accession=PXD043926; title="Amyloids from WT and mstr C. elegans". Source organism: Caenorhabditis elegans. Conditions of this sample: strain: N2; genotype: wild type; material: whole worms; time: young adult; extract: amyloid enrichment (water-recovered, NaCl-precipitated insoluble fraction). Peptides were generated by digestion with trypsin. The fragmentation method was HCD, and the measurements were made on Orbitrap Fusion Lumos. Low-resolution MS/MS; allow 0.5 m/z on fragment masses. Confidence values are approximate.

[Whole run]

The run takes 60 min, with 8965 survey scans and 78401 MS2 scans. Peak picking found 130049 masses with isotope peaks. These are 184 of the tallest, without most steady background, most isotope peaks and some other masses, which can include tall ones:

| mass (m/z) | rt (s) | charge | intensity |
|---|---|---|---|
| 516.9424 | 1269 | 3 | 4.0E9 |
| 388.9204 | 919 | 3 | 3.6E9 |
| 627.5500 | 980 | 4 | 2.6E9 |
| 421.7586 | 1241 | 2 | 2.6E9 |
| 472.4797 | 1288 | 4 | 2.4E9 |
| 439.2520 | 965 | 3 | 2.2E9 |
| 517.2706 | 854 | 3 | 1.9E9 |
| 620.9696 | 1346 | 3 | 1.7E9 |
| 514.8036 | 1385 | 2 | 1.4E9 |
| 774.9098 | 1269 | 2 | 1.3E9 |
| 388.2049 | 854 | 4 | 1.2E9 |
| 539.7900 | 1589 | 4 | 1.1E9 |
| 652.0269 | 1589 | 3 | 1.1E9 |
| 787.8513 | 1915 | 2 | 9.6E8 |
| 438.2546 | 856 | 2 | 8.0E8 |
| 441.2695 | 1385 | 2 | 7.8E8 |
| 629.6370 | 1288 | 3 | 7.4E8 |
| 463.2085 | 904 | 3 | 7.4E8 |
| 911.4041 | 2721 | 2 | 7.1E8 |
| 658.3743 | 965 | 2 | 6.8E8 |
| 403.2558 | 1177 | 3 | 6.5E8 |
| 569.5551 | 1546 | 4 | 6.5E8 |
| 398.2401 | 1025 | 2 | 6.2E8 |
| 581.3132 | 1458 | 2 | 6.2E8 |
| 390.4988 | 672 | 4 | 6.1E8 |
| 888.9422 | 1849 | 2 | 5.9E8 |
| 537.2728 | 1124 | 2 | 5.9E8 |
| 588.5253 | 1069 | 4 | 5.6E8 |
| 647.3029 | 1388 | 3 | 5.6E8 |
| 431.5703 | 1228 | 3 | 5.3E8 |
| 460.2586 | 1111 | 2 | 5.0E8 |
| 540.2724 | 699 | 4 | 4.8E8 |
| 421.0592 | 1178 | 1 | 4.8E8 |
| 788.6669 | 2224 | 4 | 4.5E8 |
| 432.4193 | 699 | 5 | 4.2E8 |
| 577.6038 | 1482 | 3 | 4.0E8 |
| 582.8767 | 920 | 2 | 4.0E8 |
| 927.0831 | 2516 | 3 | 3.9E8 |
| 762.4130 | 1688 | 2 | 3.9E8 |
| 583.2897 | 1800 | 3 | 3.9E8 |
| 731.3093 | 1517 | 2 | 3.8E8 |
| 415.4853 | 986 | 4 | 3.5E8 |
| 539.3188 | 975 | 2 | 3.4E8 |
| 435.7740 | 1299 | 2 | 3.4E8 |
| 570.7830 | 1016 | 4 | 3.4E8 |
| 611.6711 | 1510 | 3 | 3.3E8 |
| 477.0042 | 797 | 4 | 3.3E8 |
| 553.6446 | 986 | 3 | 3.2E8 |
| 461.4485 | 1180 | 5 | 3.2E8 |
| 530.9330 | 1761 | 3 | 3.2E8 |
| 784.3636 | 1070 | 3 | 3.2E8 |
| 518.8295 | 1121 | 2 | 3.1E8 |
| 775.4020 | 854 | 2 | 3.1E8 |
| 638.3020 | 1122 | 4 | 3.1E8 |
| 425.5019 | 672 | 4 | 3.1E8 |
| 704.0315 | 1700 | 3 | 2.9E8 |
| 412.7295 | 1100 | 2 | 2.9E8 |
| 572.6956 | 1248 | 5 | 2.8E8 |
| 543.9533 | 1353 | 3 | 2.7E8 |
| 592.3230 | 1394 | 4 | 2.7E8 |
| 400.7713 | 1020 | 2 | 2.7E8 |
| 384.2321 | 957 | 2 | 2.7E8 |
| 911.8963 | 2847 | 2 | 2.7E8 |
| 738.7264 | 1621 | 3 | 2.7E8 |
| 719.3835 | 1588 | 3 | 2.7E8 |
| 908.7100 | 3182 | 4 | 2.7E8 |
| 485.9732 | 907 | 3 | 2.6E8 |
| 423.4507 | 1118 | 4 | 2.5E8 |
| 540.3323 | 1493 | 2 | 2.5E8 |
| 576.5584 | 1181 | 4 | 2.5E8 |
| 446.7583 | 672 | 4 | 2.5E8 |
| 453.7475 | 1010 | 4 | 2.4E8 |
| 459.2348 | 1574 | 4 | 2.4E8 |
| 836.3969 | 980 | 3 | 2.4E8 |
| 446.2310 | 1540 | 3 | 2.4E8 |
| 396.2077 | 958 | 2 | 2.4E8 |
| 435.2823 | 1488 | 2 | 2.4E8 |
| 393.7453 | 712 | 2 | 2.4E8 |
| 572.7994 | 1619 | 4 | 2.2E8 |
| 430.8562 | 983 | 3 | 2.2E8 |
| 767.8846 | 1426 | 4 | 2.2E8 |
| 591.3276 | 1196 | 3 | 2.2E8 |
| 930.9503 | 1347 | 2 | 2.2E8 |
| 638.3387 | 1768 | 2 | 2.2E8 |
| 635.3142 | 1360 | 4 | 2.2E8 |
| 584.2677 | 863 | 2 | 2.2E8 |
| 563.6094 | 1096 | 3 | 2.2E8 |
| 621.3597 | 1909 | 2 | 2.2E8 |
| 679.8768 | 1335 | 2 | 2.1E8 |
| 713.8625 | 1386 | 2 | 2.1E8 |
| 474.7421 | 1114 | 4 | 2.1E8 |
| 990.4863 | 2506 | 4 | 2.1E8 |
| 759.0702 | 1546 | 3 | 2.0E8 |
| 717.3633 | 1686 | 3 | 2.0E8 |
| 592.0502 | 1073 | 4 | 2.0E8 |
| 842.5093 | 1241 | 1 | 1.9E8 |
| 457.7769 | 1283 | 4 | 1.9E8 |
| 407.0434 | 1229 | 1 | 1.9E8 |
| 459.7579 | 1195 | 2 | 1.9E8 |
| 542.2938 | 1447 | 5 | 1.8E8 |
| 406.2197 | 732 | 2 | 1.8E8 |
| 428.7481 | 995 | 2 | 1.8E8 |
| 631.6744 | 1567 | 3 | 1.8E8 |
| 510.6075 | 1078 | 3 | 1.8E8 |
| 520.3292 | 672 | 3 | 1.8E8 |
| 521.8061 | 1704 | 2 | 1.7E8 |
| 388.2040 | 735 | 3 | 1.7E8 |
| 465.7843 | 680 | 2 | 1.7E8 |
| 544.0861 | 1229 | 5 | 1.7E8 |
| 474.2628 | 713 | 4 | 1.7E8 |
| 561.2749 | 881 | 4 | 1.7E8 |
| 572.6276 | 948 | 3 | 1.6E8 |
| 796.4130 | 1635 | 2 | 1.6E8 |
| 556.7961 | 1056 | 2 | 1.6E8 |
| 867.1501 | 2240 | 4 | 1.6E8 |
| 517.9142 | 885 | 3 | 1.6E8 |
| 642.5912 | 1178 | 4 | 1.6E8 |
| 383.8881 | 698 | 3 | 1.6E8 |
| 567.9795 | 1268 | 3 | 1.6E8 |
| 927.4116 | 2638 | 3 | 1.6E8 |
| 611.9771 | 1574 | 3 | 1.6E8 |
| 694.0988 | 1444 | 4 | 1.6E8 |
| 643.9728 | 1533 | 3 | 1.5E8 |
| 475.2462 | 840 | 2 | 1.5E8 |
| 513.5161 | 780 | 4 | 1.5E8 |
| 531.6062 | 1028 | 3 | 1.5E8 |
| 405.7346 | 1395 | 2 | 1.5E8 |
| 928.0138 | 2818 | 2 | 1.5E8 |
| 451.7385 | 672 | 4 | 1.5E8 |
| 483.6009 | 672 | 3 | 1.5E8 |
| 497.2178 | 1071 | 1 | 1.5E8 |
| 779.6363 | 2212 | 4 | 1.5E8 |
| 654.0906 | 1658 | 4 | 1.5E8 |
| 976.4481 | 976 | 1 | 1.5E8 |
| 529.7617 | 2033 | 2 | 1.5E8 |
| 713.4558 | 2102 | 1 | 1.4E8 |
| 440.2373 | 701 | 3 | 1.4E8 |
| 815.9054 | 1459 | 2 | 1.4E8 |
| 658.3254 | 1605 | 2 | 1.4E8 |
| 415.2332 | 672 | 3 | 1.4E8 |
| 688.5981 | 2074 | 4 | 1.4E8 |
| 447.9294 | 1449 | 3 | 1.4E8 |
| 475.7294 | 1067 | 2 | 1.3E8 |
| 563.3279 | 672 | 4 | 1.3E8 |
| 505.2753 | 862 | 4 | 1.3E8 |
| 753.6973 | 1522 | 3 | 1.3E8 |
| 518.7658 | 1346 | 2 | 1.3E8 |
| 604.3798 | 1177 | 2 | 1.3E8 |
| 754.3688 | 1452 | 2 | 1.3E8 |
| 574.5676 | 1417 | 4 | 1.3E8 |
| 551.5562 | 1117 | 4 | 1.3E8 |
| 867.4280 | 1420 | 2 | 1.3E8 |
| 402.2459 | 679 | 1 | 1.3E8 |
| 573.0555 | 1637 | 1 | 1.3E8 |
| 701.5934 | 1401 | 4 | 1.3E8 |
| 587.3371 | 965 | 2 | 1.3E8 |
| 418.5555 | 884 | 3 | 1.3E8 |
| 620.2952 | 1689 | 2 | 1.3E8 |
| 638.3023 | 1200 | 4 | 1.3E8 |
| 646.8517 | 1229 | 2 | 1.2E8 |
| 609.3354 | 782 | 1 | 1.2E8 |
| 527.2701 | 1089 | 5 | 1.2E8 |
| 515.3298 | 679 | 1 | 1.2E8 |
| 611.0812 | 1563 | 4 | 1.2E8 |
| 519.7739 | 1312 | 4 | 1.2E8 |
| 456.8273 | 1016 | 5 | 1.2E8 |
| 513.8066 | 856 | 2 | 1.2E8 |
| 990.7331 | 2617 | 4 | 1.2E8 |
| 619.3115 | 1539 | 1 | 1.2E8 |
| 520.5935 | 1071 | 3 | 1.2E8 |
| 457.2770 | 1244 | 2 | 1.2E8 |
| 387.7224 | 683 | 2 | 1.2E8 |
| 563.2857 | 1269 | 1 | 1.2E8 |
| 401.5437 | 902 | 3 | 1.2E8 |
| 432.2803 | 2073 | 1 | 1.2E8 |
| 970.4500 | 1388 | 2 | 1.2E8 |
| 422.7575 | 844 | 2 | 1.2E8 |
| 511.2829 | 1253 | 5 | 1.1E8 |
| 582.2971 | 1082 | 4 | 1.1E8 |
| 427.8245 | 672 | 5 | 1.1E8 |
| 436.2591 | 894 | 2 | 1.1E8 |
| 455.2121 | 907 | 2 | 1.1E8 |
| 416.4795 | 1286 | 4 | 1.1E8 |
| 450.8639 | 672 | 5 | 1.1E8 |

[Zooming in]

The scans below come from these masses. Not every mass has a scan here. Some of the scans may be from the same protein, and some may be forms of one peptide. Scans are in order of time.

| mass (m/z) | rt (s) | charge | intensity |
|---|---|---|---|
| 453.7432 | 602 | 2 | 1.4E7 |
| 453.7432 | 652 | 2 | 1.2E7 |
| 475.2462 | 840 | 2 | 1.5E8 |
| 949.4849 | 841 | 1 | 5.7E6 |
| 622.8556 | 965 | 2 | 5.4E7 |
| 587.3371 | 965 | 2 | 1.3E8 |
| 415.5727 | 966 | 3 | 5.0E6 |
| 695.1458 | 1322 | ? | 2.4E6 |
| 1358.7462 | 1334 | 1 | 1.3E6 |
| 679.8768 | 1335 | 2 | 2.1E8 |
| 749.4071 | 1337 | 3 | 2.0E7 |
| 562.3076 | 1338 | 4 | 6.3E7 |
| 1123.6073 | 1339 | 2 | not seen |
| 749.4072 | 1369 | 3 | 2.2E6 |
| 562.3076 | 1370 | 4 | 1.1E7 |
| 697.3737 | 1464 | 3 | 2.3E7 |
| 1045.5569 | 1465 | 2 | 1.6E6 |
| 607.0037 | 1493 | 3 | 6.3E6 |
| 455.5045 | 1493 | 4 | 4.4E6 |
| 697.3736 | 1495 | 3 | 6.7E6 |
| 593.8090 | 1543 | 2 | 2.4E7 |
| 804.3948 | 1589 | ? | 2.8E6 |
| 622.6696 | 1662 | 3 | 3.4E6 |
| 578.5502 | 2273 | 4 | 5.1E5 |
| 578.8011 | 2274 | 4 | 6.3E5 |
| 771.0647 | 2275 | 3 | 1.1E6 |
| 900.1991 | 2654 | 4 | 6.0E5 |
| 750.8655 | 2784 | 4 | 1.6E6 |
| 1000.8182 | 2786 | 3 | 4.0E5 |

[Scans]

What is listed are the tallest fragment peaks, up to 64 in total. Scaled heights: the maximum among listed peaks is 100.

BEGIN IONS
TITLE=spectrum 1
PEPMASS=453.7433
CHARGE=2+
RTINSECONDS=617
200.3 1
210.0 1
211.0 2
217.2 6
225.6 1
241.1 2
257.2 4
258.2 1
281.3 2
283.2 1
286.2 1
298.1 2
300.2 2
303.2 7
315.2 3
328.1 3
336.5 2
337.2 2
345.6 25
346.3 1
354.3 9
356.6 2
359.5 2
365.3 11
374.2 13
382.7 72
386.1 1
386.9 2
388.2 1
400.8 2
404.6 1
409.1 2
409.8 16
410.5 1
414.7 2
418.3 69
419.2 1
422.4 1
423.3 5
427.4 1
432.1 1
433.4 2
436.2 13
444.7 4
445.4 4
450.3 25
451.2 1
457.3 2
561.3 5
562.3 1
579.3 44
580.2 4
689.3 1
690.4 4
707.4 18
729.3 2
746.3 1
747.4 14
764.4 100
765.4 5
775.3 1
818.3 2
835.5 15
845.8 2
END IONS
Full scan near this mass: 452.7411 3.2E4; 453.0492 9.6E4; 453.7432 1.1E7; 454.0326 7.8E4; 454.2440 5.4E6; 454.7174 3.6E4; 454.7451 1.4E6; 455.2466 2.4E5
Annotated peaks: 303.2 [y2]; 328.1 [b4]; 354.3 [y5++]; 382.7 [y6++]; 418.3 [y7++]; 444.7 [prec-H2O++]; 450.3 [y3]; 451.2 [y3 isotope]; 457.3 [b5]; 561.3 [y4-H2O]; 562.3 [y4-H2O isotope]; 579.3 [y4]; 580.2 [y4 isotope]; 690.4 [y5-NH3]; 707.4 [y5]; 747.4 [y6-NH3]; 764.4 [y6]; 765.4 [y6 isotope]; 818.3 [y7-NH3]; 835.5 [y7]
Hits:
1. AAGQEFKR (0.99)

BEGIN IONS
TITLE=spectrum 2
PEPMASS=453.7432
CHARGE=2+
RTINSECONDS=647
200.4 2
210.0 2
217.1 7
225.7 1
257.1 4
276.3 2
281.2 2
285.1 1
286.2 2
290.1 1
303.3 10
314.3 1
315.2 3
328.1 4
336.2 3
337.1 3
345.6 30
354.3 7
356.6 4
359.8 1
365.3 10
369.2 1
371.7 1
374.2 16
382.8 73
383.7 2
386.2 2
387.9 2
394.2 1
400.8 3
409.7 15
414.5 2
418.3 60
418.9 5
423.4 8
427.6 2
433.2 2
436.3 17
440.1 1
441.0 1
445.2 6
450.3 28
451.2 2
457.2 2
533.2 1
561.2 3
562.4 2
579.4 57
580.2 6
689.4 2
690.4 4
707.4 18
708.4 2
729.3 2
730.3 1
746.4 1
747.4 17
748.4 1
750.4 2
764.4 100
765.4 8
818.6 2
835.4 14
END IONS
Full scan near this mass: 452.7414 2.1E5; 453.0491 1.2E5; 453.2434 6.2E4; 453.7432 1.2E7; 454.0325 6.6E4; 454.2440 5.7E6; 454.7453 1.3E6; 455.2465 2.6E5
Same precursor as scan 1. Shared peaks include that scan's y3, y4, y5, y5++, y6, y6++, y7 and y7++.
Annotated peaks: 286.2 [y2-NH3]; 303.3 [y2]; 328.1 [b4]; 354.3 [y5++]; 374.2 [y6-H2O++ or y6-NH3++]; 382.8 [y6++]; 409.7 [y7-H2O++ or y7-NH3++]; 418.3 [y7++]; 450.3 [y3]; 451.2 [y3 isotope]; 561.2 [y4-H2O]; 579.4 [y4]; 580.2 [y4 isotope]; 690.4 [y5-NH3]; 707.4 [y5]; 708.4 [y5 isotope]; 747.4 [y6-NH3]; 748.4 [y6-NH3 isotope]; 764.4 [y6]; 765.4 [y6 isotope]; 835.4 [y7]
Hits:
1. AAGQEFKR (0.99)

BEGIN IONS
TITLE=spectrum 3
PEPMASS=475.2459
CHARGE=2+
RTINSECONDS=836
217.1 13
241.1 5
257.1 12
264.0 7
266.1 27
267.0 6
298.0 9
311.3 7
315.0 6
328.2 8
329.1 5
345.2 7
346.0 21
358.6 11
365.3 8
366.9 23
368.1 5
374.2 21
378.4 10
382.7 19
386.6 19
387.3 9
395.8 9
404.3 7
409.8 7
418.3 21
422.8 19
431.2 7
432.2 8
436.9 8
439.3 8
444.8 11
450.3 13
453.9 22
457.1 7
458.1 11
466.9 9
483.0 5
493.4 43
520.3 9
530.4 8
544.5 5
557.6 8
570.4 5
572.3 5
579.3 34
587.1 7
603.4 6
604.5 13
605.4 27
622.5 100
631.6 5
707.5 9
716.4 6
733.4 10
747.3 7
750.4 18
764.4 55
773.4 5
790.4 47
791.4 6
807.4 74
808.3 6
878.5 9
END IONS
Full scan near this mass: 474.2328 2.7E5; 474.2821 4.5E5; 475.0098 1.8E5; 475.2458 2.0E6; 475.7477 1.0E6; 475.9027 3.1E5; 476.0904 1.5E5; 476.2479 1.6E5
Relative to scan 1, the neutral mass is about 43.01 Da heavier. The peaks in common include scan 1's b5. Moved by the same mass: scan 1's y2 to 346.0, y3 to 493.4, y4 to 622.5, y5 to 750.4, y6 to 807.4.
Annotated peaks: 346.0 [y2]; 404.3 [y6++]; 439.3 [b5-H2O]; 457.1 [b5]; 493.4 [y3]; 604.5 [b6 or y4-H2O]; 605.4 [y4-NH3]; 622.5 [y4]; 733.4 [y5-NH3]; 750.4 [y5]; 790.4 [y6-NH3]; 791.4 [y6-NH3 isotope]; 807.4 [y6]; 808.3 [y6 isotope]; 878.5 [y7]
Hits:
1. AAGQEFK(carb)R (0.90)

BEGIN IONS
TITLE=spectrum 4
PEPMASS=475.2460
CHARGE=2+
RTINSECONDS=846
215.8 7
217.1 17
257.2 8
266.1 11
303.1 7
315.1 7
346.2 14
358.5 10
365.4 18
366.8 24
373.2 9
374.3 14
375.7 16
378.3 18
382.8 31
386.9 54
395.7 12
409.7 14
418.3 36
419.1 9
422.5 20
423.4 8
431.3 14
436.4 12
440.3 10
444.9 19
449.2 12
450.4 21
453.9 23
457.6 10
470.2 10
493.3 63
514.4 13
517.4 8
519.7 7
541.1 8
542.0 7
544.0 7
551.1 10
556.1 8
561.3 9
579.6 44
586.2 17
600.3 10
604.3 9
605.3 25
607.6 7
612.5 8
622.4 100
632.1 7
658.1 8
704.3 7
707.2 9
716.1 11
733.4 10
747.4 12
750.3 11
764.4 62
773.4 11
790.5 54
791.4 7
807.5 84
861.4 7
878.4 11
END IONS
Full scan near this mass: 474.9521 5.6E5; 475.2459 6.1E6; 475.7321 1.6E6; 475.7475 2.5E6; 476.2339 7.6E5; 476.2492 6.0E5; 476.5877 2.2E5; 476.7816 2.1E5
The same precursor as scan 3 and at about the same time. The peaks in common include scan 3's y2, y3, y4, y5, y6 and y7.
Annotated peaks: 346.2 [y2]; 375.7 [y5++]; 493.3 [y3]; 586.2 [b6-H2O]; 604.3 [b6 or y4-H2O]; 605.3 [y4-NH3]; 622.4 [y4]; 733.4 [y5-NH3]; 750.3 [y5]; 807.5 [y6]; 861.4 [y7-NH3]; 878.4 [y7]
Hits:
1. AAGQEFK(carb)R (0.90)

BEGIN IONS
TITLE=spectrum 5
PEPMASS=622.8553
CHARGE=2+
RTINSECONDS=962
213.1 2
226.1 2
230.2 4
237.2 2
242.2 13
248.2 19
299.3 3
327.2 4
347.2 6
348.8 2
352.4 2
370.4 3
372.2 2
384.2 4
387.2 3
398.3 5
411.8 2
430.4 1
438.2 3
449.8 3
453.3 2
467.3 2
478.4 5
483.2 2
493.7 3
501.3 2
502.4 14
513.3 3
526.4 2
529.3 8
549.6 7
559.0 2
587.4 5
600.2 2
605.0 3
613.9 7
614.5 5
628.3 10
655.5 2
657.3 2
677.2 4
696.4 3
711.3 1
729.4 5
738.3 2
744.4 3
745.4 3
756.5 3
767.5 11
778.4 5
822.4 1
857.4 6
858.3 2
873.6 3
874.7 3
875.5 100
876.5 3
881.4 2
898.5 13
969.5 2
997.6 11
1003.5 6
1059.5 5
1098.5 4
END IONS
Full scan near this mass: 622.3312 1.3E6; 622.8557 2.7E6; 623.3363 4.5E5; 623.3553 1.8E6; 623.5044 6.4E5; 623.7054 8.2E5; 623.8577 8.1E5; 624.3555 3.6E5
Annotated peaks: 230.2 [y2-H2O]; 242.2 [b3]; 248.2 [y2]; 347.2 [y3]; 370.4 [b4]; 438.2 [y8++]; 467.3 [b5]; 478.4 [y4]; 502.4 [y9++]; 587.4 [y11++]; 613.9 [prec-H2O++]; 696.4 [b7]; 767.5 [b8]; 778.4 [y7]; 857.4 [y8-H2O]; 858.3 [y8-H2O isotope]; 875.5 [y8]; 876.5 [y8 isotope]; 898.5 [b9]; 997.6 [b10]; 1003.5 [y9]
Hits:
1. AGLKPTQAMVTK (0.99)

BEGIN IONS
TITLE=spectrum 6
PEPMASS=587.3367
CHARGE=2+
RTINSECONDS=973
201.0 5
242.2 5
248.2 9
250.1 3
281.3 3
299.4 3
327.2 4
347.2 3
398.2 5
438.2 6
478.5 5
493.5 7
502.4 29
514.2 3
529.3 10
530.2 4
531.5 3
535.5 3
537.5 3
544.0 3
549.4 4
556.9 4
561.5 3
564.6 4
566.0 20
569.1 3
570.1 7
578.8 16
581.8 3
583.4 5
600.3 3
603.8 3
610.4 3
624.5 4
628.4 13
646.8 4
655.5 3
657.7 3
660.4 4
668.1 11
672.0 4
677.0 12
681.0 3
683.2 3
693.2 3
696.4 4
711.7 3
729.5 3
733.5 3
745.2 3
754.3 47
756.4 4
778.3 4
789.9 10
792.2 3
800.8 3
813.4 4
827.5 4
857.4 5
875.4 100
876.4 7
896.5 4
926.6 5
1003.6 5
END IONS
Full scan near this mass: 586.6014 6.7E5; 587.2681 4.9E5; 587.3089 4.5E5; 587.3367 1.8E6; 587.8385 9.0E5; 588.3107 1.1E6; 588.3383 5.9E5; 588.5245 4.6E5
Against scan 5, the neutral mass is about 71.04 Da lighter. The two peak together, so the shorter may have broken off the longer in the ion source. The peaks in common include scan 5's y2, y3, y8, y9 and y9++. Moved by the same mass: scan 5's b8 to 696.4 (b7 here), b9 to 827.5 (b8 here), b10 to 926.6 (b9 here).
Annotated peaks: 248.2 [y2]; 281.3 [b3-H2O]; 347.2 [y3]; 502.4 [y9++]; 549.4 [y5]; 660.4 [y6-NH3]; 696.4 [b7]; 827.5 [b8]; 875.4 [y8]; 876.4 [y8 isotope]; 926.6 [b9]; 1003.6 [y9]
Hits:
1. GLKPTQAMVTK (0.99)

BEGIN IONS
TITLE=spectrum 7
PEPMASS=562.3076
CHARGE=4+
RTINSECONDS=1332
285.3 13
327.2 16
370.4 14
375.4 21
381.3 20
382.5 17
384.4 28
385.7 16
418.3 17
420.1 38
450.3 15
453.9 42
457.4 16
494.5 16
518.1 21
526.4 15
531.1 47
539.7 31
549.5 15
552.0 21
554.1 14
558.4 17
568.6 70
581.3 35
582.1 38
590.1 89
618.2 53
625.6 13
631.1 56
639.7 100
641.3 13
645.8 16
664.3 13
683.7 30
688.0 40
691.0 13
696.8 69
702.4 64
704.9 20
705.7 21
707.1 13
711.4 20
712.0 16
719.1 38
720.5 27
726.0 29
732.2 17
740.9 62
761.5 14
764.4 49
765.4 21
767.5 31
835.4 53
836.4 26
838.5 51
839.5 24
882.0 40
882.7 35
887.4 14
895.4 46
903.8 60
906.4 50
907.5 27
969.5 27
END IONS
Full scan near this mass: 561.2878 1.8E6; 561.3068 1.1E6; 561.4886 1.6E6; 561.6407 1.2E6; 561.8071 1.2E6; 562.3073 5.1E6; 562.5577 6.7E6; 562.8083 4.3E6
Compared with scan 1, this peptide measures about 1339.73 Da heavier. Recurring here: that scan's y3, y6, y7 and y7++.
Annotated peaks: 384.4 [b8++]; 418.3 [y7++]; 450.3 [y3]; 453.9 [y8++]; 590.1 [y10++]; 704.9 [y12++]; 761.5 [b16-H2O++]; 764.4 [y6]; 765.4 [y6 isotope]; 767.5 [b8]; 835.4 [y7]; 836.4 [y7 isotope]; 838.5 [b9]; 839.5 [b9 isotope]; 903.8 [y16++]; 906.4 [y8]; 907.5 [y8 isotope]; 969.5 [b10]
Hits:
1. AAGLKPTQAMVTK(carb)AAGQEFKR (0.85)
2. something unlisted (0.15)

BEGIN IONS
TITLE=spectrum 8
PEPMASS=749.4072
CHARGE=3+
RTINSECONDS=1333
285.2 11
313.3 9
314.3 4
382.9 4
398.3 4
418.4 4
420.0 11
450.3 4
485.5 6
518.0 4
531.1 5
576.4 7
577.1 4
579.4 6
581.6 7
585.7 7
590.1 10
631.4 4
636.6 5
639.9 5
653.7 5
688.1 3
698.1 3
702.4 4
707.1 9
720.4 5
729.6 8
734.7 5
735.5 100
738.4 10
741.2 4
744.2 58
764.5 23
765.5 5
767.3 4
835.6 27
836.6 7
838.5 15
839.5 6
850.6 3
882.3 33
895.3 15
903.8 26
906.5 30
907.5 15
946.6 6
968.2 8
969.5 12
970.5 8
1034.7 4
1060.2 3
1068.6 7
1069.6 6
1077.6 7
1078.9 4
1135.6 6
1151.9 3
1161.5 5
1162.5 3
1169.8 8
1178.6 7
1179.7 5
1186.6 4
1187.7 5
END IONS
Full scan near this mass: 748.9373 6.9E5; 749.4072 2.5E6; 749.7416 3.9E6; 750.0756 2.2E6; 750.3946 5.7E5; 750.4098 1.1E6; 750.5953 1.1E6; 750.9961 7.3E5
The same neutral mass as scan 7, at another charge and at about the same time. Recurring here: that scan's b9, b10, y3, y6, y7, y8, y10++ and y16++.
Annotated peaks: 285.2 [y2-H2O or a4]; 313.3 [b4]; 420.0 [b9++]; 450.3 [y3]; 485.5 [b10++]; 579.4 [y4]; 590.1 [y10++]; 764.5 [y6]; 765.5 [y6 isotope]; 835.6 [y7]; 836.6 [y7 isotope]; 838.5 [b9]; 839.5 [b9 isotope]; 903.8 [y16++]; 906.5 [y8]; 907.5 [y8 isotope]; 969.5 [b10]; 970.5 [b10 isotope]; 1068.6 [b11]; 1069.6 [b11 isotope]; 1077.6 [y9]; 1169.8 [b12]; 1178.6 [y10]; 1179.7 [y10 isotope]
Hits:
1. AAGLKPTQAMVTK(carb)AAGQEFKR (0.90)

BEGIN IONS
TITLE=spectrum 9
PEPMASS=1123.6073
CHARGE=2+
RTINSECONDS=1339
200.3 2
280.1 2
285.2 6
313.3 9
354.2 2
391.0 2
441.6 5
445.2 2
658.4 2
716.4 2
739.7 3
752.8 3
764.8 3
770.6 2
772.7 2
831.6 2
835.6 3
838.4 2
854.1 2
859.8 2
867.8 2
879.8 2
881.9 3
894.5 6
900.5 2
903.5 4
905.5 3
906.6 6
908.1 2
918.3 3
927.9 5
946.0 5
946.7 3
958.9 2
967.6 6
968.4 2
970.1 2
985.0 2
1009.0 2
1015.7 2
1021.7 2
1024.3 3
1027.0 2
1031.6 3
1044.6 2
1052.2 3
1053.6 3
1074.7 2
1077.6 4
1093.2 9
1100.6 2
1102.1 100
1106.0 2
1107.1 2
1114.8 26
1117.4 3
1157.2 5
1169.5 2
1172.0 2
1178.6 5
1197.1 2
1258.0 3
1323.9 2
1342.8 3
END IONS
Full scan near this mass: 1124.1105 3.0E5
The same neutral mass as scan 8, in a different charge state and at about the same time. Shared peaks include scan 8's b4, y7, y8, y9 and y10.
Annotated peaks: 313.3 [b4]; 441.6 [b5]; 739.7 [a8]; 835.6 [y7]; 906.6 [y8]; 1024.3 [y18++]; 1077.6 [y9]; 1114.8 [prec-H2O++]; 1178.6 [y10]; 1323.9 [b13-NH3]
Hits:
1. AAGLKPTQAMVTK(carb)AAGQEFKR (0.85)
2. something unlisted (0.15)

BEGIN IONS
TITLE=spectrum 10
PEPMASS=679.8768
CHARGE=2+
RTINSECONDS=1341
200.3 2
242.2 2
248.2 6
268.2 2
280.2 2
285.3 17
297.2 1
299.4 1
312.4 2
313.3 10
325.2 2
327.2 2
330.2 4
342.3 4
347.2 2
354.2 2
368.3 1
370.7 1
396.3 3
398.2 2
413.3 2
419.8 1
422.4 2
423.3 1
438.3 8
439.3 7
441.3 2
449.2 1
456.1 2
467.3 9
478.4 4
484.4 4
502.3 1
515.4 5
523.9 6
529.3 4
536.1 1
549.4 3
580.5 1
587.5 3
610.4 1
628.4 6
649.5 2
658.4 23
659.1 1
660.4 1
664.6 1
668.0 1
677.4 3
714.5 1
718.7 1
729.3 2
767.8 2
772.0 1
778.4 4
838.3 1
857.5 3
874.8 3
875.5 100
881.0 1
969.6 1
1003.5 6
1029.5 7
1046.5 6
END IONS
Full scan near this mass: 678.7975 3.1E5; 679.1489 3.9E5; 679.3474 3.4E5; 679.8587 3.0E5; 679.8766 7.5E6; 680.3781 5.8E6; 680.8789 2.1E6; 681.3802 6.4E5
Against scan 5, the neutral mass is about 114.04 Da heavier. The peaks in common include scan 5's y2, y3, y4, y7, y8 and y8++. Moved by the same mass: scan 5's b4 to 484.4 (b5 here).
Annotated peaks: 200.3 [b3]; 248.2 [y2]; 285.3 [a4]; 313.3 [b4]; 347.2 [y3]; 438.3 [y8++]; 467.3 [b5-NH3]; 478.4 [y4]; 484.4 [b5]; 523.9 [y9++]; 549.4 [y5]; 677.4 [y6]; 778.4 [y7]; 857.5 [y8-H2O]; 875.5 [y8]; 1029.5 [y9-NH3]
Hits:
1. AAGLK(carb)PTQAMVTK (0.90)

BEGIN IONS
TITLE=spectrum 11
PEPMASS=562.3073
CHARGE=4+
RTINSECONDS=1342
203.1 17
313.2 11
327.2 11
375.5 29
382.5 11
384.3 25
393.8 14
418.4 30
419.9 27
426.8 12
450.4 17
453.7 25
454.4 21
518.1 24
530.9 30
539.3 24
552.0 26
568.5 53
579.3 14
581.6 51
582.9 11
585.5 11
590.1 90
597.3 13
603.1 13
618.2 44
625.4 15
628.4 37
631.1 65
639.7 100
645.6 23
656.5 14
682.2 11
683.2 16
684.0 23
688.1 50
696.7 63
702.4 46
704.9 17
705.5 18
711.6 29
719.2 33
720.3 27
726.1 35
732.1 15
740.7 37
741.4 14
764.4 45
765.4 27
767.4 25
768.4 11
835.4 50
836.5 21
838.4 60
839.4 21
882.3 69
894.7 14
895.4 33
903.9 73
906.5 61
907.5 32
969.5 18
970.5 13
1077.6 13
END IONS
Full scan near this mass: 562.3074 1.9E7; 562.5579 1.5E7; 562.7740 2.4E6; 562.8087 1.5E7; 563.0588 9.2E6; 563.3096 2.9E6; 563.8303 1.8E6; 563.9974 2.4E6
Same neutral mass as scan 9, in a different charge state and at about the same time. The peaks in common include scan 9's b4, y7, y8 and y9.
Annotated peaks: 313.2 [b4]; 384.3 [b8++]; 393.8 [y10+++]; 418.4 [y7++]; 419.9 [b9++]; 426.8 [y11+++]; 450.4 [y3]; 539.3 [y9++]; 579.3 [y4]; 585.5 [b12++]; 590.1 [y10++]; 639.7 [y11++]; 645.6 [y17+++]; 683.2 [y18+++]; 702.4 [y19+++]; 704.9 [y12++]; 726.1 [y20+++]; 740.7 [y13++]; 764.4 [y6]; 765.4 [y6 isotope]; 767.4 [b8]; 768.4 [b8 isotope]; 835.4 [y7]; 836.5 [y7 isotope]; 838.4 [b9]; 839.4 [b9 isotope]; 903.9 [y16++]; 906.5 [y8]; 907.5 [y8 isotope]; 969.5 [b10]; 970.5 [b10 isotope]; 1077.6 [y9]
Hits:
1. AAGLKPTQAMVTK(carb)AAGQEFKR (0.90)

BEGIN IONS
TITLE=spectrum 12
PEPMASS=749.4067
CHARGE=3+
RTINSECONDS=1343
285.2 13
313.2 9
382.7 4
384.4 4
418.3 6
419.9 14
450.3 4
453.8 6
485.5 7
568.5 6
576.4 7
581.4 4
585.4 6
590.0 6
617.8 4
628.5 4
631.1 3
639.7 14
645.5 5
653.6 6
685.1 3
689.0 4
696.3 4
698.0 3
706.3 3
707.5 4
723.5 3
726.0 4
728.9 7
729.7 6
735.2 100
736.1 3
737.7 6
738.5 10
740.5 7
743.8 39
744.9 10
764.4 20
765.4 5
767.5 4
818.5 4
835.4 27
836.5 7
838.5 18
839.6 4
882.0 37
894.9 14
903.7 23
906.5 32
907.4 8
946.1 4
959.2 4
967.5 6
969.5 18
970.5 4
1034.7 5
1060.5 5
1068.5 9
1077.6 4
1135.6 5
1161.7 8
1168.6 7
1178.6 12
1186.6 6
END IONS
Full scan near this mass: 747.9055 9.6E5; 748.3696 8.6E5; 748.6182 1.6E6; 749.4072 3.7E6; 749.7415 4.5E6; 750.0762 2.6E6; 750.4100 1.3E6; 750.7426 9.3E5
The same precursor as scan 8 and at about the same time. The peaks in common include that scan's y3, y6, y7, y8, y9, y10, y10++ and y16++.
Annotated peaks: 285.2 [y2-H2O or a4]; 313.2 [b4]; 382.7 [y6++]; 419.9 [b9++]; 450.3 [y3]; 453.8 [y8++]; 585.4 [b12++]; 590.0 [y10++]; 706.3 [b14++]; 740.5 [y13++]; 743.8 [prec-H2O+++]; 764.4 [y6]; 765.4 [y6 isotope]; 767.5 [b8]; 835.4 [y7]; 836.5 [y7 isotope]; 838.5 [b9]; 839.6 [b9 isotope]; 894.9 [y16-NH3++ or y16-H2O++]; 903.7 [y16++]; 906.5 [y8]; 907.4 [y8 isotope]; 967.5 [y17++]; 969.5 [b10]; 970.5 [b10 isotope]; 1068.5 [b11]; 1077.6 [y9]; 1178.6 [y10]
Hits:
1. AAGLKPTQAMVTK(carb)AAGQEFKR (0.90)

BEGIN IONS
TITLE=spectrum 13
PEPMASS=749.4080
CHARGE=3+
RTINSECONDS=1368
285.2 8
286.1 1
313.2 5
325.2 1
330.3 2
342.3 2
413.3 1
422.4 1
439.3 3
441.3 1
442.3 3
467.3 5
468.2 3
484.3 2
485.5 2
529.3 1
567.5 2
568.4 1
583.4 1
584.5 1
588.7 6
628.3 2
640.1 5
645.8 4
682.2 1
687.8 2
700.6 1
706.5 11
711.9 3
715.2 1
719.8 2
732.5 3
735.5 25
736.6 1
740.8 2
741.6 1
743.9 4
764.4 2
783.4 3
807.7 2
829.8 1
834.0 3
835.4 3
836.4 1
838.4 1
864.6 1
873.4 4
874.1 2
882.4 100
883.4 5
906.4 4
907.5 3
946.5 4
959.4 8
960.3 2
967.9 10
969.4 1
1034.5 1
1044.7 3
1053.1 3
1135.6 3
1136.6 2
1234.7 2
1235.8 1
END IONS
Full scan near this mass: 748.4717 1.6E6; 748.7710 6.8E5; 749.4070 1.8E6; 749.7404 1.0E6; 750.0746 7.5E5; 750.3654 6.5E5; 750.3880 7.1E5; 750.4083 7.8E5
Same neutral mass as scan 7, at another charge. A modification may sit on another residue here, which would move the fragments between the two sites. The peaks in common include scan 7's y6, y7 and y8.
Annotated peaks: 313.2 [b4]; 467.3 [b5-NH3]; 484.3 [b5]; 706.5 [b14++]; 764.4 [y6]; 835.4 [y7]; 836.4 [y7 isotope]; 882.4 [y16++]; 906.4 [y8]; 967.9 [y17++]; 1135.6 [y10]; 1136.6 [y10 isotope]; 1234.7 [y11]; 1235.8 [y11 isotope]
Hits:
1. AAGLK(carb)PTQAMVTKAAGQEFKR (0.90)

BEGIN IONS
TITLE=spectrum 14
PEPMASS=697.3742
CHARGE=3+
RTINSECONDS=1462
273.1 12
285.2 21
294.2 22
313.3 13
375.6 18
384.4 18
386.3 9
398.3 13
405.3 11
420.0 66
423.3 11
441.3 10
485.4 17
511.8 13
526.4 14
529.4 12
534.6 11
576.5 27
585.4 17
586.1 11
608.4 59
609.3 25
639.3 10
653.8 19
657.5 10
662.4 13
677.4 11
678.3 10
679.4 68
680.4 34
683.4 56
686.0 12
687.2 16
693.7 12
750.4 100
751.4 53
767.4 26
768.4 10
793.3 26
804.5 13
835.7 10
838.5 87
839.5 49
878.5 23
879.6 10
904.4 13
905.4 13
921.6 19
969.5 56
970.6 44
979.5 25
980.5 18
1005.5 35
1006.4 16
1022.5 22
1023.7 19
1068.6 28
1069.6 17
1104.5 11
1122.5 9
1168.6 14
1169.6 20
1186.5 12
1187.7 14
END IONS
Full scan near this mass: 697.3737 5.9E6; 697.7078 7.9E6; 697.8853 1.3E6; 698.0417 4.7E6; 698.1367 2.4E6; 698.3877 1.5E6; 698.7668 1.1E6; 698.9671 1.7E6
Compared with scan 12, the neutral mass is about 156.10 Da lighter. The peaks in common include scan 12's b4, b8, b9, b9++, b10, b11 and b12++. Moved by the same mass: scan 12's y3 to 294.2 (y2 here), y6 to 608.4 (y5 here), y7 to 679.4 (y6 here), y8 to 750.4 (y7 here), y9 to 921.6 (y8 here).
Annotated peaks: 285.2 [a4]; 294.2 [y2]; 313.3 [b4]; 384.4 [b8++]; 405.3 [y3-H2O]; 420.0 [b9++]; 423.3 [y3]; 441.3 [b5]; 485.4 [b10++]; 511.8 [y9++]; 585.4 [b12++]; 608.4 [y5]; 609.3 [y5 isotope]; 639.3 [b7]; 679.4 [y6]; 680.4 [y6 isotope]; 750.4 [y7]; 751.4 [y7 isotope]; 767.4 [b8]; 768.4 [b8 isotope]; 838.5 [b9]; 839.5 [b9 isotope]; 921.6 [y8]; 969.5 [b10]; 970.6 [b10 isotope]; 1022.5 [y9]; 1068.6 [b11]; 1069.6 [b11 isotope]; 1104.5 [y10-NH3]; 1169.6 [b12]
Hits:
1. AAGLKPTQAMVTK(carb)AAGQEFK (0.90)

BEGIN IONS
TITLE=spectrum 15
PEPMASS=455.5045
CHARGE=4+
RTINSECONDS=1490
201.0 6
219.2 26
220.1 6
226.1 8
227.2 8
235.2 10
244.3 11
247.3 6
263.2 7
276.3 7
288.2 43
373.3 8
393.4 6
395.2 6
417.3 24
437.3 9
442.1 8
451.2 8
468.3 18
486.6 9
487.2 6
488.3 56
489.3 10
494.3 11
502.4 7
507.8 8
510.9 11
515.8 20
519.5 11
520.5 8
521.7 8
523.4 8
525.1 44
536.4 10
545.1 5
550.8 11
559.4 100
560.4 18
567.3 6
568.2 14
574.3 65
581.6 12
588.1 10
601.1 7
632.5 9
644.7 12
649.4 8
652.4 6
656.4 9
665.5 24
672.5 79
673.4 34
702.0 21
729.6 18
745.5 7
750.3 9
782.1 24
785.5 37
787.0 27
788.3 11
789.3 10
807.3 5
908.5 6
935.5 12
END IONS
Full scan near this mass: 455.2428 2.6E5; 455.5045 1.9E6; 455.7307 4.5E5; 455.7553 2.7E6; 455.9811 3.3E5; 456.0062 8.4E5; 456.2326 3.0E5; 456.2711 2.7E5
Annotated peaks: 219.2 [a2]; 247.3 [b2]; 288.2 [y2]; 393.4 [y7++]; 417.3 [y3]; 451.2 [prec-H2O++++]; 488.3 [y4]; 489.3 [y4 isotope]; 525.1 [y14+++]; 536.4 [y10++]; 559.4 [y5]; 560.4 [y5 isotope]; 574.3 [b10++ or y15+++]; 601.1 [y11++]; 665.5 [y12++]; 672.5 [y6]; 673.4 [y6 isotope]; 702.0 [b13++]; 729.6 [y13++]; 785.5 [y7]; 787.0 [y14++]
Hits:
1. VFDKEETGKILAAELR (0.99)

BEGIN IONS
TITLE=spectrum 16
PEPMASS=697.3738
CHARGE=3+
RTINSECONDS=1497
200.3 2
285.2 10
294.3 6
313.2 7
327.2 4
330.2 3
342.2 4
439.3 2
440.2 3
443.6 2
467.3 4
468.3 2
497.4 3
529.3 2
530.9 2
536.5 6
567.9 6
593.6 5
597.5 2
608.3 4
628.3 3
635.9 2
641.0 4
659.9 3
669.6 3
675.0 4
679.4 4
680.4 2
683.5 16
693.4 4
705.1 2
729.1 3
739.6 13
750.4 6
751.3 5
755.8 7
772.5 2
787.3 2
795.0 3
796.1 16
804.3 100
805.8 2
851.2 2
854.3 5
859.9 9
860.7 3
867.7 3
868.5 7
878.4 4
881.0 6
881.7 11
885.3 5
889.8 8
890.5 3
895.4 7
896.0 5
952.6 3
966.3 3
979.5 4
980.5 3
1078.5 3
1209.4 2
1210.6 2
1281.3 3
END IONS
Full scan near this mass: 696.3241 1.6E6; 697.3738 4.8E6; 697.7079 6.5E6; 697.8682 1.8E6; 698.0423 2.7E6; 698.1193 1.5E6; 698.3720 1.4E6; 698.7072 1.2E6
Same precursor as scan 14. A modification may sit on another residue here, which would move the fragments between the two sites. Recurring here: that scan's b4, y2, y5, y6 and y7.
Annotated peaks: 285.2 [a4]; 294.3 [y2]; 313.2 [b4]; 467.3 [b5-NH3]; 608.3 [y5]; 641.0 [y12++]; 679.4 [y6]; 680.4 [y6 isotope]; 705.1 [y13++]; 750.4 [y7]; 804.3 [y15++]; 881.7 [b9]; 889.8 [y16++]; 979.5 [y9]; 980.5 [y9 isotope]
Hits:
1. AAGLK(carb)PTQAMVTKAAGQEFK (0.90)

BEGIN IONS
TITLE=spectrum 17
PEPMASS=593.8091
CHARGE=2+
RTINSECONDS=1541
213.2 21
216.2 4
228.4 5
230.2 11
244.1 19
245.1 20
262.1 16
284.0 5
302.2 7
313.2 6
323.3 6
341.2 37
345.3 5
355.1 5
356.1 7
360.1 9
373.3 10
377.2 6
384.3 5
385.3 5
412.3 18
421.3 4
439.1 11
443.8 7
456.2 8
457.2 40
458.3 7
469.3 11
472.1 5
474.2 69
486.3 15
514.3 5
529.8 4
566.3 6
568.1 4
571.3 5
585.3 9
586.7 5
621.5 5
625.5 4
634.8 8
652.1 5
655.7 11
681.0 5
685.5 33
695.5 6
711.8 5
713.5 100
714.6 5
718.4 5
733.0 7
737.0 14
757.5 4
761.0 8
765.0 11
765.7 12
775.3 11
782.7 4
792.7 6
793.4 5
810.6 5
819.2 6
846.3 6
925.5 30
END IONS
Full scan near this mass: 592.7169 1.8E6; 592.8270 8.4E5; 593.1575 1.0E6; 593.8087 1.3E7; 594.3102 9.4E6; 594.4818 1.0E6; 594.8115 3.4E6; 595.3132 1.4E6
Annotated peaks: 244.1 [y2-H2O]; 245.1 [y2-NH3]; 262.1 [y2]; 313.2 [a3]; 323.3 [b3-H2O]; 341.2 [b3]; 360.1 [y3-NH3]; 377.2 [y3]; 384.3 [a4]; 412.3 [b4]; 456.2 [y4-H2O]; 457.2 [y4-NH3]; 458.3 [y4-NH3 isotope]; 469.3 [b5]; 474.2 [y4]; 566.3 [b6]; 685.5 [a7]; 695.5 [b7-H2O]; 713.5 [b7]; 714.6 [b7 isotope]; 718.4 [y6]; 775.3 [y7]; 810.6 [b8]; 925.5 [b9]
Hits:
1. KVLAGPFPDQD (0.99)

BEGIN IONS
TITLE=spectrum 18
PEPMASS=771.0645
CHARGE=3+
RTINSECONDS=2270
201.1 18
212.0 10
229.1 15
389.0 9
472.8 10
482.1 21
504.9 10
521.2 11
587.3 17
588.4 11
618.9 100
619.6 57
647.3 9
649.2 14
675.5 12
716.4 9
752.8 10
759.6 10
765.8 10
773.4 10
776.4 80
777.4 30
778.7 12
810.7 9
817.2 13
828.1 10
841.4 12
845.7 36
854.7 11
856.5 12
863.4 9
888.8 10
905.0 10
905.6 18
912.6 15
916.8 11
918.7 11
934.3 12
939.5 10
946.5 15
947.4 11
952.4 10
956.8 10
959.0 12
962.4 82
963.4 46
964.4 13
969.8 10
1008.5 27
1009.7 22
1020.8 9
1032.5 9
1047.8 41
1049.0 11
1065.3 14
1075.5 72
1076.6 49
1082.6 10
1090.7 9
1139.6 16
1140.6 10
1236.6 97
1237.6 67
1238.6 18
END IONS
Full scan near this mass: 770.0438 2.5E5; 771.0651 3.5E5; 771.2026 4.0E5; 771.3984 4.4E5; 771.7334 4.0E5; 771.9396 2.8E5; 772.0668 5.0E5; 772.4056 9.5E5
Annotated peaks: 504.9 [y8++]; 587.3 [b9++]; 618.9 [y10++]; 647.3 [b5]; 675.5 [y11++]; 716.4 [y6]; 776.4 [b6]; 777.4 [b6 isotope]; 962.4 [b7]; 963.4 [b7 isotope]; 1008.5 [y8]; 1009.7 [y8 isotope]; 1075.5 [b8]; 1076.6 [b8 isotope]; 1139.6 [y9]; 1140.6 [y9 isotope]; 1236.6 [y10]; 1237.6 [y10 isotope]
Hits:
1. RLTFEEWLPMYEQLAKEK (0.99)

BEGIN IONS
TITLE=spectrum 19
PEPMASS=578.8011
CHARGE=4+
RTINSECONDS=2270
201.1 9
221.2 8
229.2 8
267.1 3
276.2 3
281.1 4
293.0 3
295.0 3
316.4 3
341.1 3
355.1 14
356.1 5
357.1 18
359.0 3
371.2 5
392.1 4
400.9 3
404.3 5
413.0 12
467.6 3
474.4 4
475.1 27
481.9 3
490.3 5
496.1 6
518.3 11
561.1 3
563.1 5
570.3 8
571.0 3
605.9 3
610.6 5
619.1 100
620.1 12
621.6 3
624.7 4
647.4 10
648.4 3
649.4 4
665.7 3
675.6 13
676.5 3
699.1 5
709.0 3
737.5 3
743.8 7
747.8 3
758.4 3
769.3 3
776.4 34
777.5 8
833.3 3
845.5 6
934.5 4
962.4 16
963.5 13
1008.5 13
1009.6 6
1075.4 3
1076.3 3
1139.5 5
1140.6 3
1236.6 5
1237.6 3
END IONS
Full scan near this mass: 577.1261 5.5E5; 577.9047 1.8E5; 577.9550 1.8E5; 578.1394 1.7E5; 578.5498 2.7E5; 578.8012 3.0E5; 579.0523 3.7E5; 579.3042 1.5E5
Annotated peaks: 276.2 [y2]; 371.2 [b3]; 404.3 [y3]; 413.0 [y10+++]; 475.1 [y4]; 490.3 [a4]; 518.3 [b4]; 619.1 [y10++]; 647.4 [b5]; 648.4 [b5 isotope]; 675.6 [y11++]; 758.4 [b6-H2O]; 776.4 [b6]; 777.5 [b6 isotope]; 845.5 [y7]; 934.5 [a7]; 962.4 [b7]; 963.5 [b7 isotope]; 1008.5 [y8]; 1236.6 [y10]; 1237.6 [y10 isotope]
Hits:
1. RLTFEEWLPMYEQLAKEK selected as M+1 (0.99)

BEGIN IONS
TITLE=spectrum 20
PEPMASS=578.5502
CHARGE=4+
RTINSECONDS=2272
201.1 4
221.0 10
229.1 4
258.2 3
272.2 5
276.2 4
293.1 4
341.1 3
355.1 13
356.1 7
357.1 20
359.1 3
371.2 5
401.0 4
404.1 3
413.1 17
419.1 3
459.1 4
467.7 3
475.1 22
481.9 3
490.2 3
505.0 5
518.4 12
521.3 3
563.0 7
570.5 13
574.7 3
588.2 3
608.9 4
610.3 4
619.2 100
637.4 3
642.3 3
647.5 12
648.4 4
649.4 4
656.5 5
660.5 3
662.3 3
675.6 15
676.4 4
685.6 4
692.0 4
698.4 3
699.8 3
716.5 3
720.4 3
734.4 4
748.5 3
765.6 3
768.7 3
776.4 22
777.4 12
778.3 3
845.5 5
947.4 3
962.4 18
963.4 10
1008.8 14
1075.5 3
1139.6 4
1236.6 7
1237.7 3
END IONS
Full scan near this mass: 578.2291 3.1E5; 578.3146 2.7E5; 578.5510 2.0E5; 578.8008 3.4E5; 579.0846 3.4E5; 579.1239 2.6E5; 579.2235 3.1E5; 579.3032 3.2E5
The same neutral mass as scan 18, at another charge and at about the same time. Recurring here: scan 18's b7, b8, y6, y8, y9, y10, y10++ and y11++.
Annotated peaks: 258.2 [y2-H2O]; 276.2 [y2]; 371.2 [b3]; 404.1 [y3]; 413.1 [y10+++]; 475.1 [y4]; 518.4 [b4]; 570.5 [y9++ or y5-H2O]; 619.2 [y10++]; 647.5 [b5]; 648.4 [b5 isotope]; 675.6 [y11++]; 698.4 [y6-H2O]; 716.5 [y6]; 768.7 [y12++]; 776.4 [b6]; 777.4 [b6 isotope]; 845.5 [y7]; 962.4 [b7]; 963.4 [b7 isotope]; 1008.8 [y8]; 1075.5 [b8]; 1139.6 [y9]; 1236.6 [y10]; 1237.7 [y10 isotope]
Hits:
1. RLTFEEWLPMYEQLAKEK (0.99)

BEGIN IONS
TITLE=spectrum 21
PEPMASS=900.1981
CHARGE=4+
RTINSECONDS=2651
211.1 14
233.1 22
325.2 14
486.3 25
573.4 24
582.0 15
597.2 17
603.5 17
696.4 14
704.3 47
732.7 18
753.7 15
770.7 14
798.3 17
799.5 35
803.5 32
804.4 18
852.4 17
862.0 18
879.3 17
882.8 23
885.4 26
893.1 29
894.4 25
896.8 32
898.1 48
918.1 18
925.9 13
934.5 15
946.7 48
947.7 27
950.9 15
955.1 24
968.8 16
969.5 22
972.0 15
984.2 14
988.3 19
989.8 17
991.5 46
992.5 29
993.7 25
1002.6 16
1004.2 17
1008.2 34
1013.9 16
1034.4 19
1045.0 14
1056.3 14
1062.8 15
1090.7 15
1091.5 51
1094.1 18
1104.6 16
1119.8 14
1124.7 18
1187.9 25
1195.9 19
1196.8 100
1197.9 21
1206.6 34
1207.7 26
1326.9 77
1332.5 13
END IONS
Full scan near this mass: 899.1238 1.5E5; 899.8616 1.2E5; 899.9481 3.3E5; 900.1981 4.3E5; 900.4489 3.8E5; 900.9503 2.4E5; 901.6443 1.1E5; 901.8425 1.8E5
Annotated peaks: 486.3 [y4]; 573.4 [y5]; 603.5 [y11++]; 704.3 [y6]; 799.5 [b8]; 803.5 [y7]; 804.4 [y7 isotope]; 852.4 [y22+++]; 918.1 [y16++]; 934.5 [y8]; 946.7 [b9]; 947.7 [b9 isotope]; 968.8 [y17++]; 991.5 [y9]; 992.5 [y9 isotope]; 1004.2 [b18++]; 1034.4 [y18++]; 1091.5 [y19++]; 1104.6 [y10]; 1196.8 [b21++]; 1206.6 [b11]; 1207.7 [b11 isotope]; 1332.5 [b24++]
Hits:
1. GKAVTDQVFPYPLNMTDEQKETLGMVMSPLEK selected as M+1 (0.80)
2. GKAVTDQVFPYPLN(deam)MTDEQKETLGMVMSPLEK (0.15)

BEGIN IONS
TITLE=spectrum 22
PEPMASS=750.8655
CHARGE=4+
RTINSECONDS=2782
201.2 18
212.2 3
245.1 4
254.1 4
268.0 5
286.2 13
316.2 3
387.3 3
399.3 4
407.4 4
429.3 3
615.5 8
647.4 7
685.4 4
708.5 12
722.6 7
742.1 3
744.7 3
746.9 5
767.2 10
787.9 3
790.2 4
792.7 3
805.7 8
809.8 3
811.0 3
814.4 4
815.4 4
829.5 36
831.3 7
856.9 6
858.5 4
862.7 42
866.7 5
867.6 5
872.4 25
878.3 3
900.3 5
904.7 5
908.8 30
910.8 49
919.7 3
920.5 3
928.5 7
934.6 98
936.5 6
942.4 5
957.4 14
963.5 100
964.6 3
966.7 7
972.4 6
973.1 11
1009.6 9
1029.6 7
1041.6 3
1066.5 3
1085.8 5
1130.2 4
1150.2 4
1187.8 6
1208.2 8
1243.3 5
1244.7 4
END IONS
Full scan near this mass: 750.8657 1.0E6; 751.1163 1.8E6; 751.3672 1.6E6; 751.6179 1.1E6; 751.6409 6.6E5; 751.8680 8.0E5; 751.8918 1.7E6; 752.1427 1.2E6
Annotated peaks: 201.2 [b2]; 254.1 [b3-H2O]; 387.3 [b4]; 407.4 [y3]; 615.5 [y10++]; 708.5 [y12++]; 767.2 [y20+++]; 805.7 [y21+++]; 814.4 [y6]; 829.5 [y22+++]; 831.3 [b8]; 872.4 [y23+++]; 908.8 [y16++]; 910.8 [y24+++]; 934.6 [y25+++]; 942.4 [y7]; 957.4 [y26-H2O+++]; 963.5 [y26+++ or y17-H2O++]; 1041.6 [y8]; 1150.2 [y20++]; 1243.3 [y22++]
Hits:
1. LSADEADELLKGVEDGEGMVKYEDFIK (0.99)

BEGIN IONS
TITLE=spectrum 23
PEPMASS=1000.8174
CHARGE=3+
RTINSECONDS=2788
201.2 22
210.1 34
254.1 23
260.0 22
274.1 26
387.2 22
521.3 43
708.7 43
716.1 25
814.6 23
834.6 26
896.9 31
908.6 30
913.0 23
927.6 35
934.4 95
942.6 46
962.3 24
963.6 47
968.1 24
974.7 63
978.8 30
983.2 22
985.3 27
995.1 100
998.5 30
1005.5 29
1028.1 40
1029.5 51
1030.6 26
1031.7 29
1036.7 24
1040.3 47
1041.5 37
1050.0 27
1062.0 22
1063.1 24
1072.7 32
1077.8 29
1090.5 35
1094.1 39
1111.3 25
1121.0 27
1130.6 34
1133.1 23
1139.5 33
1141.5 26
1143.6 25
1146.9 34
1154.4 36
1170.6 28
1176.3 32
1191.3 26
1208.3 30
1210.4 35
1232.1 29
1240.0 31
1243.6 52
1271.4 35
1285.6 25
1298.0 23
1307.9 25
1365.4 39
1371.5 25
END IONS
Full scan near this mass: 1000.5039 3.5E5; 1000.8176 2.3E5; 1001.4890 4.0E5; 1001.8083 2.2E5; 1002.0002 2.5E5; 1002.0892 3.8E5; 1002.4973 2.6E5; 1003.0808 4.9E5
The same neutral mass as scan 22, at another charge and at about the same time. The peaks in common include scan 22's b2, b4, y6, y7, y16++, y22++ and y25+++.
Annotated peaks: 201.2 [b2]; 254.1 [b3-H2O]; 260.0 [y2]; 387.2 [b4]; 521.3 [y8++]; 814.6 [y6]; 908.6 [y16++]; 934.4 [y25+++]; 942.6 [y7]; 995.1 [prec-H2O+++]; 1094.1 [b21++]; 1240.0 [b23++]; 1243.6 [y22++]; 1298.0 [b24++]; 1307.9 [y23++]; 1365.4 [y24++]; 1371.5 [b25++]
Hits:
1. LSADEADELLKGVEDGEGMVKYEDFIK (0.90)

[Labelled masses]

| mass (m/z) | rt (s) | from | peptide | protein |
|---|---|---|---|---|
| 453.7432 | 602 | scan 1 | AAGQEFKR | mlc-3 |
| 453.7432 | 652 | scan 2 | AAGQEFKR | mlc-3 |
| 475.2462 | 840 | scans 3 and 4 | AAGQEFK(carb)R | mlc-3 |
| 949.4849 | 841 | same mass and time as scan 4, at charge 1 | AAGQEFK(carb)R | mlc-3 |
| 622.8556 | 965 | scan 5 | AGLKPTQAMVTK | mlc-3 |
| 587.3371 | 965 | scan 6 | GLKPTQAMVTK | mlc-3 |
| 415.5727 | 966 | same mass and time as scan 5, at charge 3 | AGLKPTQAMVTK | mlc-3 |
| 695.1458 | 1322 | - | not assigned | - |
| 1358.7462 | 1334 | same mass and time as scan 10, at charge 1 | AAGLK(carb)PTQAMVTK | mlc-3 |
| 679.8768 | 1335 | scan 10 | AAGLK(carb)PTQAMVTK | mlc-3 |
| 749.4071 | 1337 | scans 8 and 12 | AAGLKPTQAMVTK(carb)AAGQEFKR | mlc-3 |
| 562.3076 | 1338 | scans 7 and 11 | AAGLKPTQAMVTK(carb)AAGQEFKR | mlc-3 |
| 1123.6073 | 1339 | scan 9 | AAGLKPTQAMVTK(carb)AAGQEFKR | mlc-3 |
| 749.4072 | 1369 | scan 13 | AAGLK(carb)PTQAMVTKAAGQEFKR | mlc-3 |
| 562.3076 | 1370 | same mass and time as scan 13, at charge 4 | AAGLK(carb)PTQAMVTKAAGQEFKR | mlc-3 |
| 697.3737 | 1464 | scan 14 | AAGLKPTQAMVTK(carb)AAGQEFK | mlc-3 |
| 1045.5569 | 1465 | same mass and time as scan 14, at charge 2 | AAGLKPTQAMVTK(carb)AAGQEFK | mlc-3 |
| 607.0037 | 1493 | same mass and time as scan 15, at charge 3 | VFDKEETGKILAAELR | mlc-3 |
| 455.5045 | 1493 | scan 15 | VFDKEETGKILAAELR | mlc-3 |
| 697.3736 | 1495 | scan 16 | AAGLK(carb)PTQAMVTKAAGQEFK | mlc-3 |
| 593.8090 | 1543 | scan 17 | KVLAGPFPDQD | mlc-3 |
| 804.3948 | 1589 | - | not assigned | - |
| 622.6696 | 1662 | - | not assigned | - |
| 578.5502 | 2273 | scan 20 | RLTFEEWLPMYEQLAKEK | mlc-3 |
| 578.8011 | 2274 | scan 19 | RLTFEEWLPMYEQLAKEK selected as M+1 | mlc-3 |
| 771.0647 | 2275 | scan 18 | RLTFEEWLPMYEQLAKEK | mlc-3 |
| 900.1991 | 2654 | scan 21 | GKAVTDQVFPYPLNMTDEQKETLGMVMSPLEK selected as M+1 (uncertain) | acdh-12 |
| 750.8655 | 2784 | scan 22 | LSADEADELLKGVEDGEGMVKYEDFIK | mlc-3 |
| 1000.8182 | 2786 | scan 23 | LSADEADELLKGVEDGEGMVKYEDFIK | mlc-3 |

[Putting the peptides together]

- Scans 1, 2, 3, 4, 5, 6, 7, 8, 9, 10, 11, 12, 13, 14, 15, 16, 17, 18, 19, 20, 22 and 23: 10 peptides of Myosin, essential light chain (mlc-3, P53014). These scans cover residues 35-55, 60-77, 91-106 and 116-153 of its 153 residues.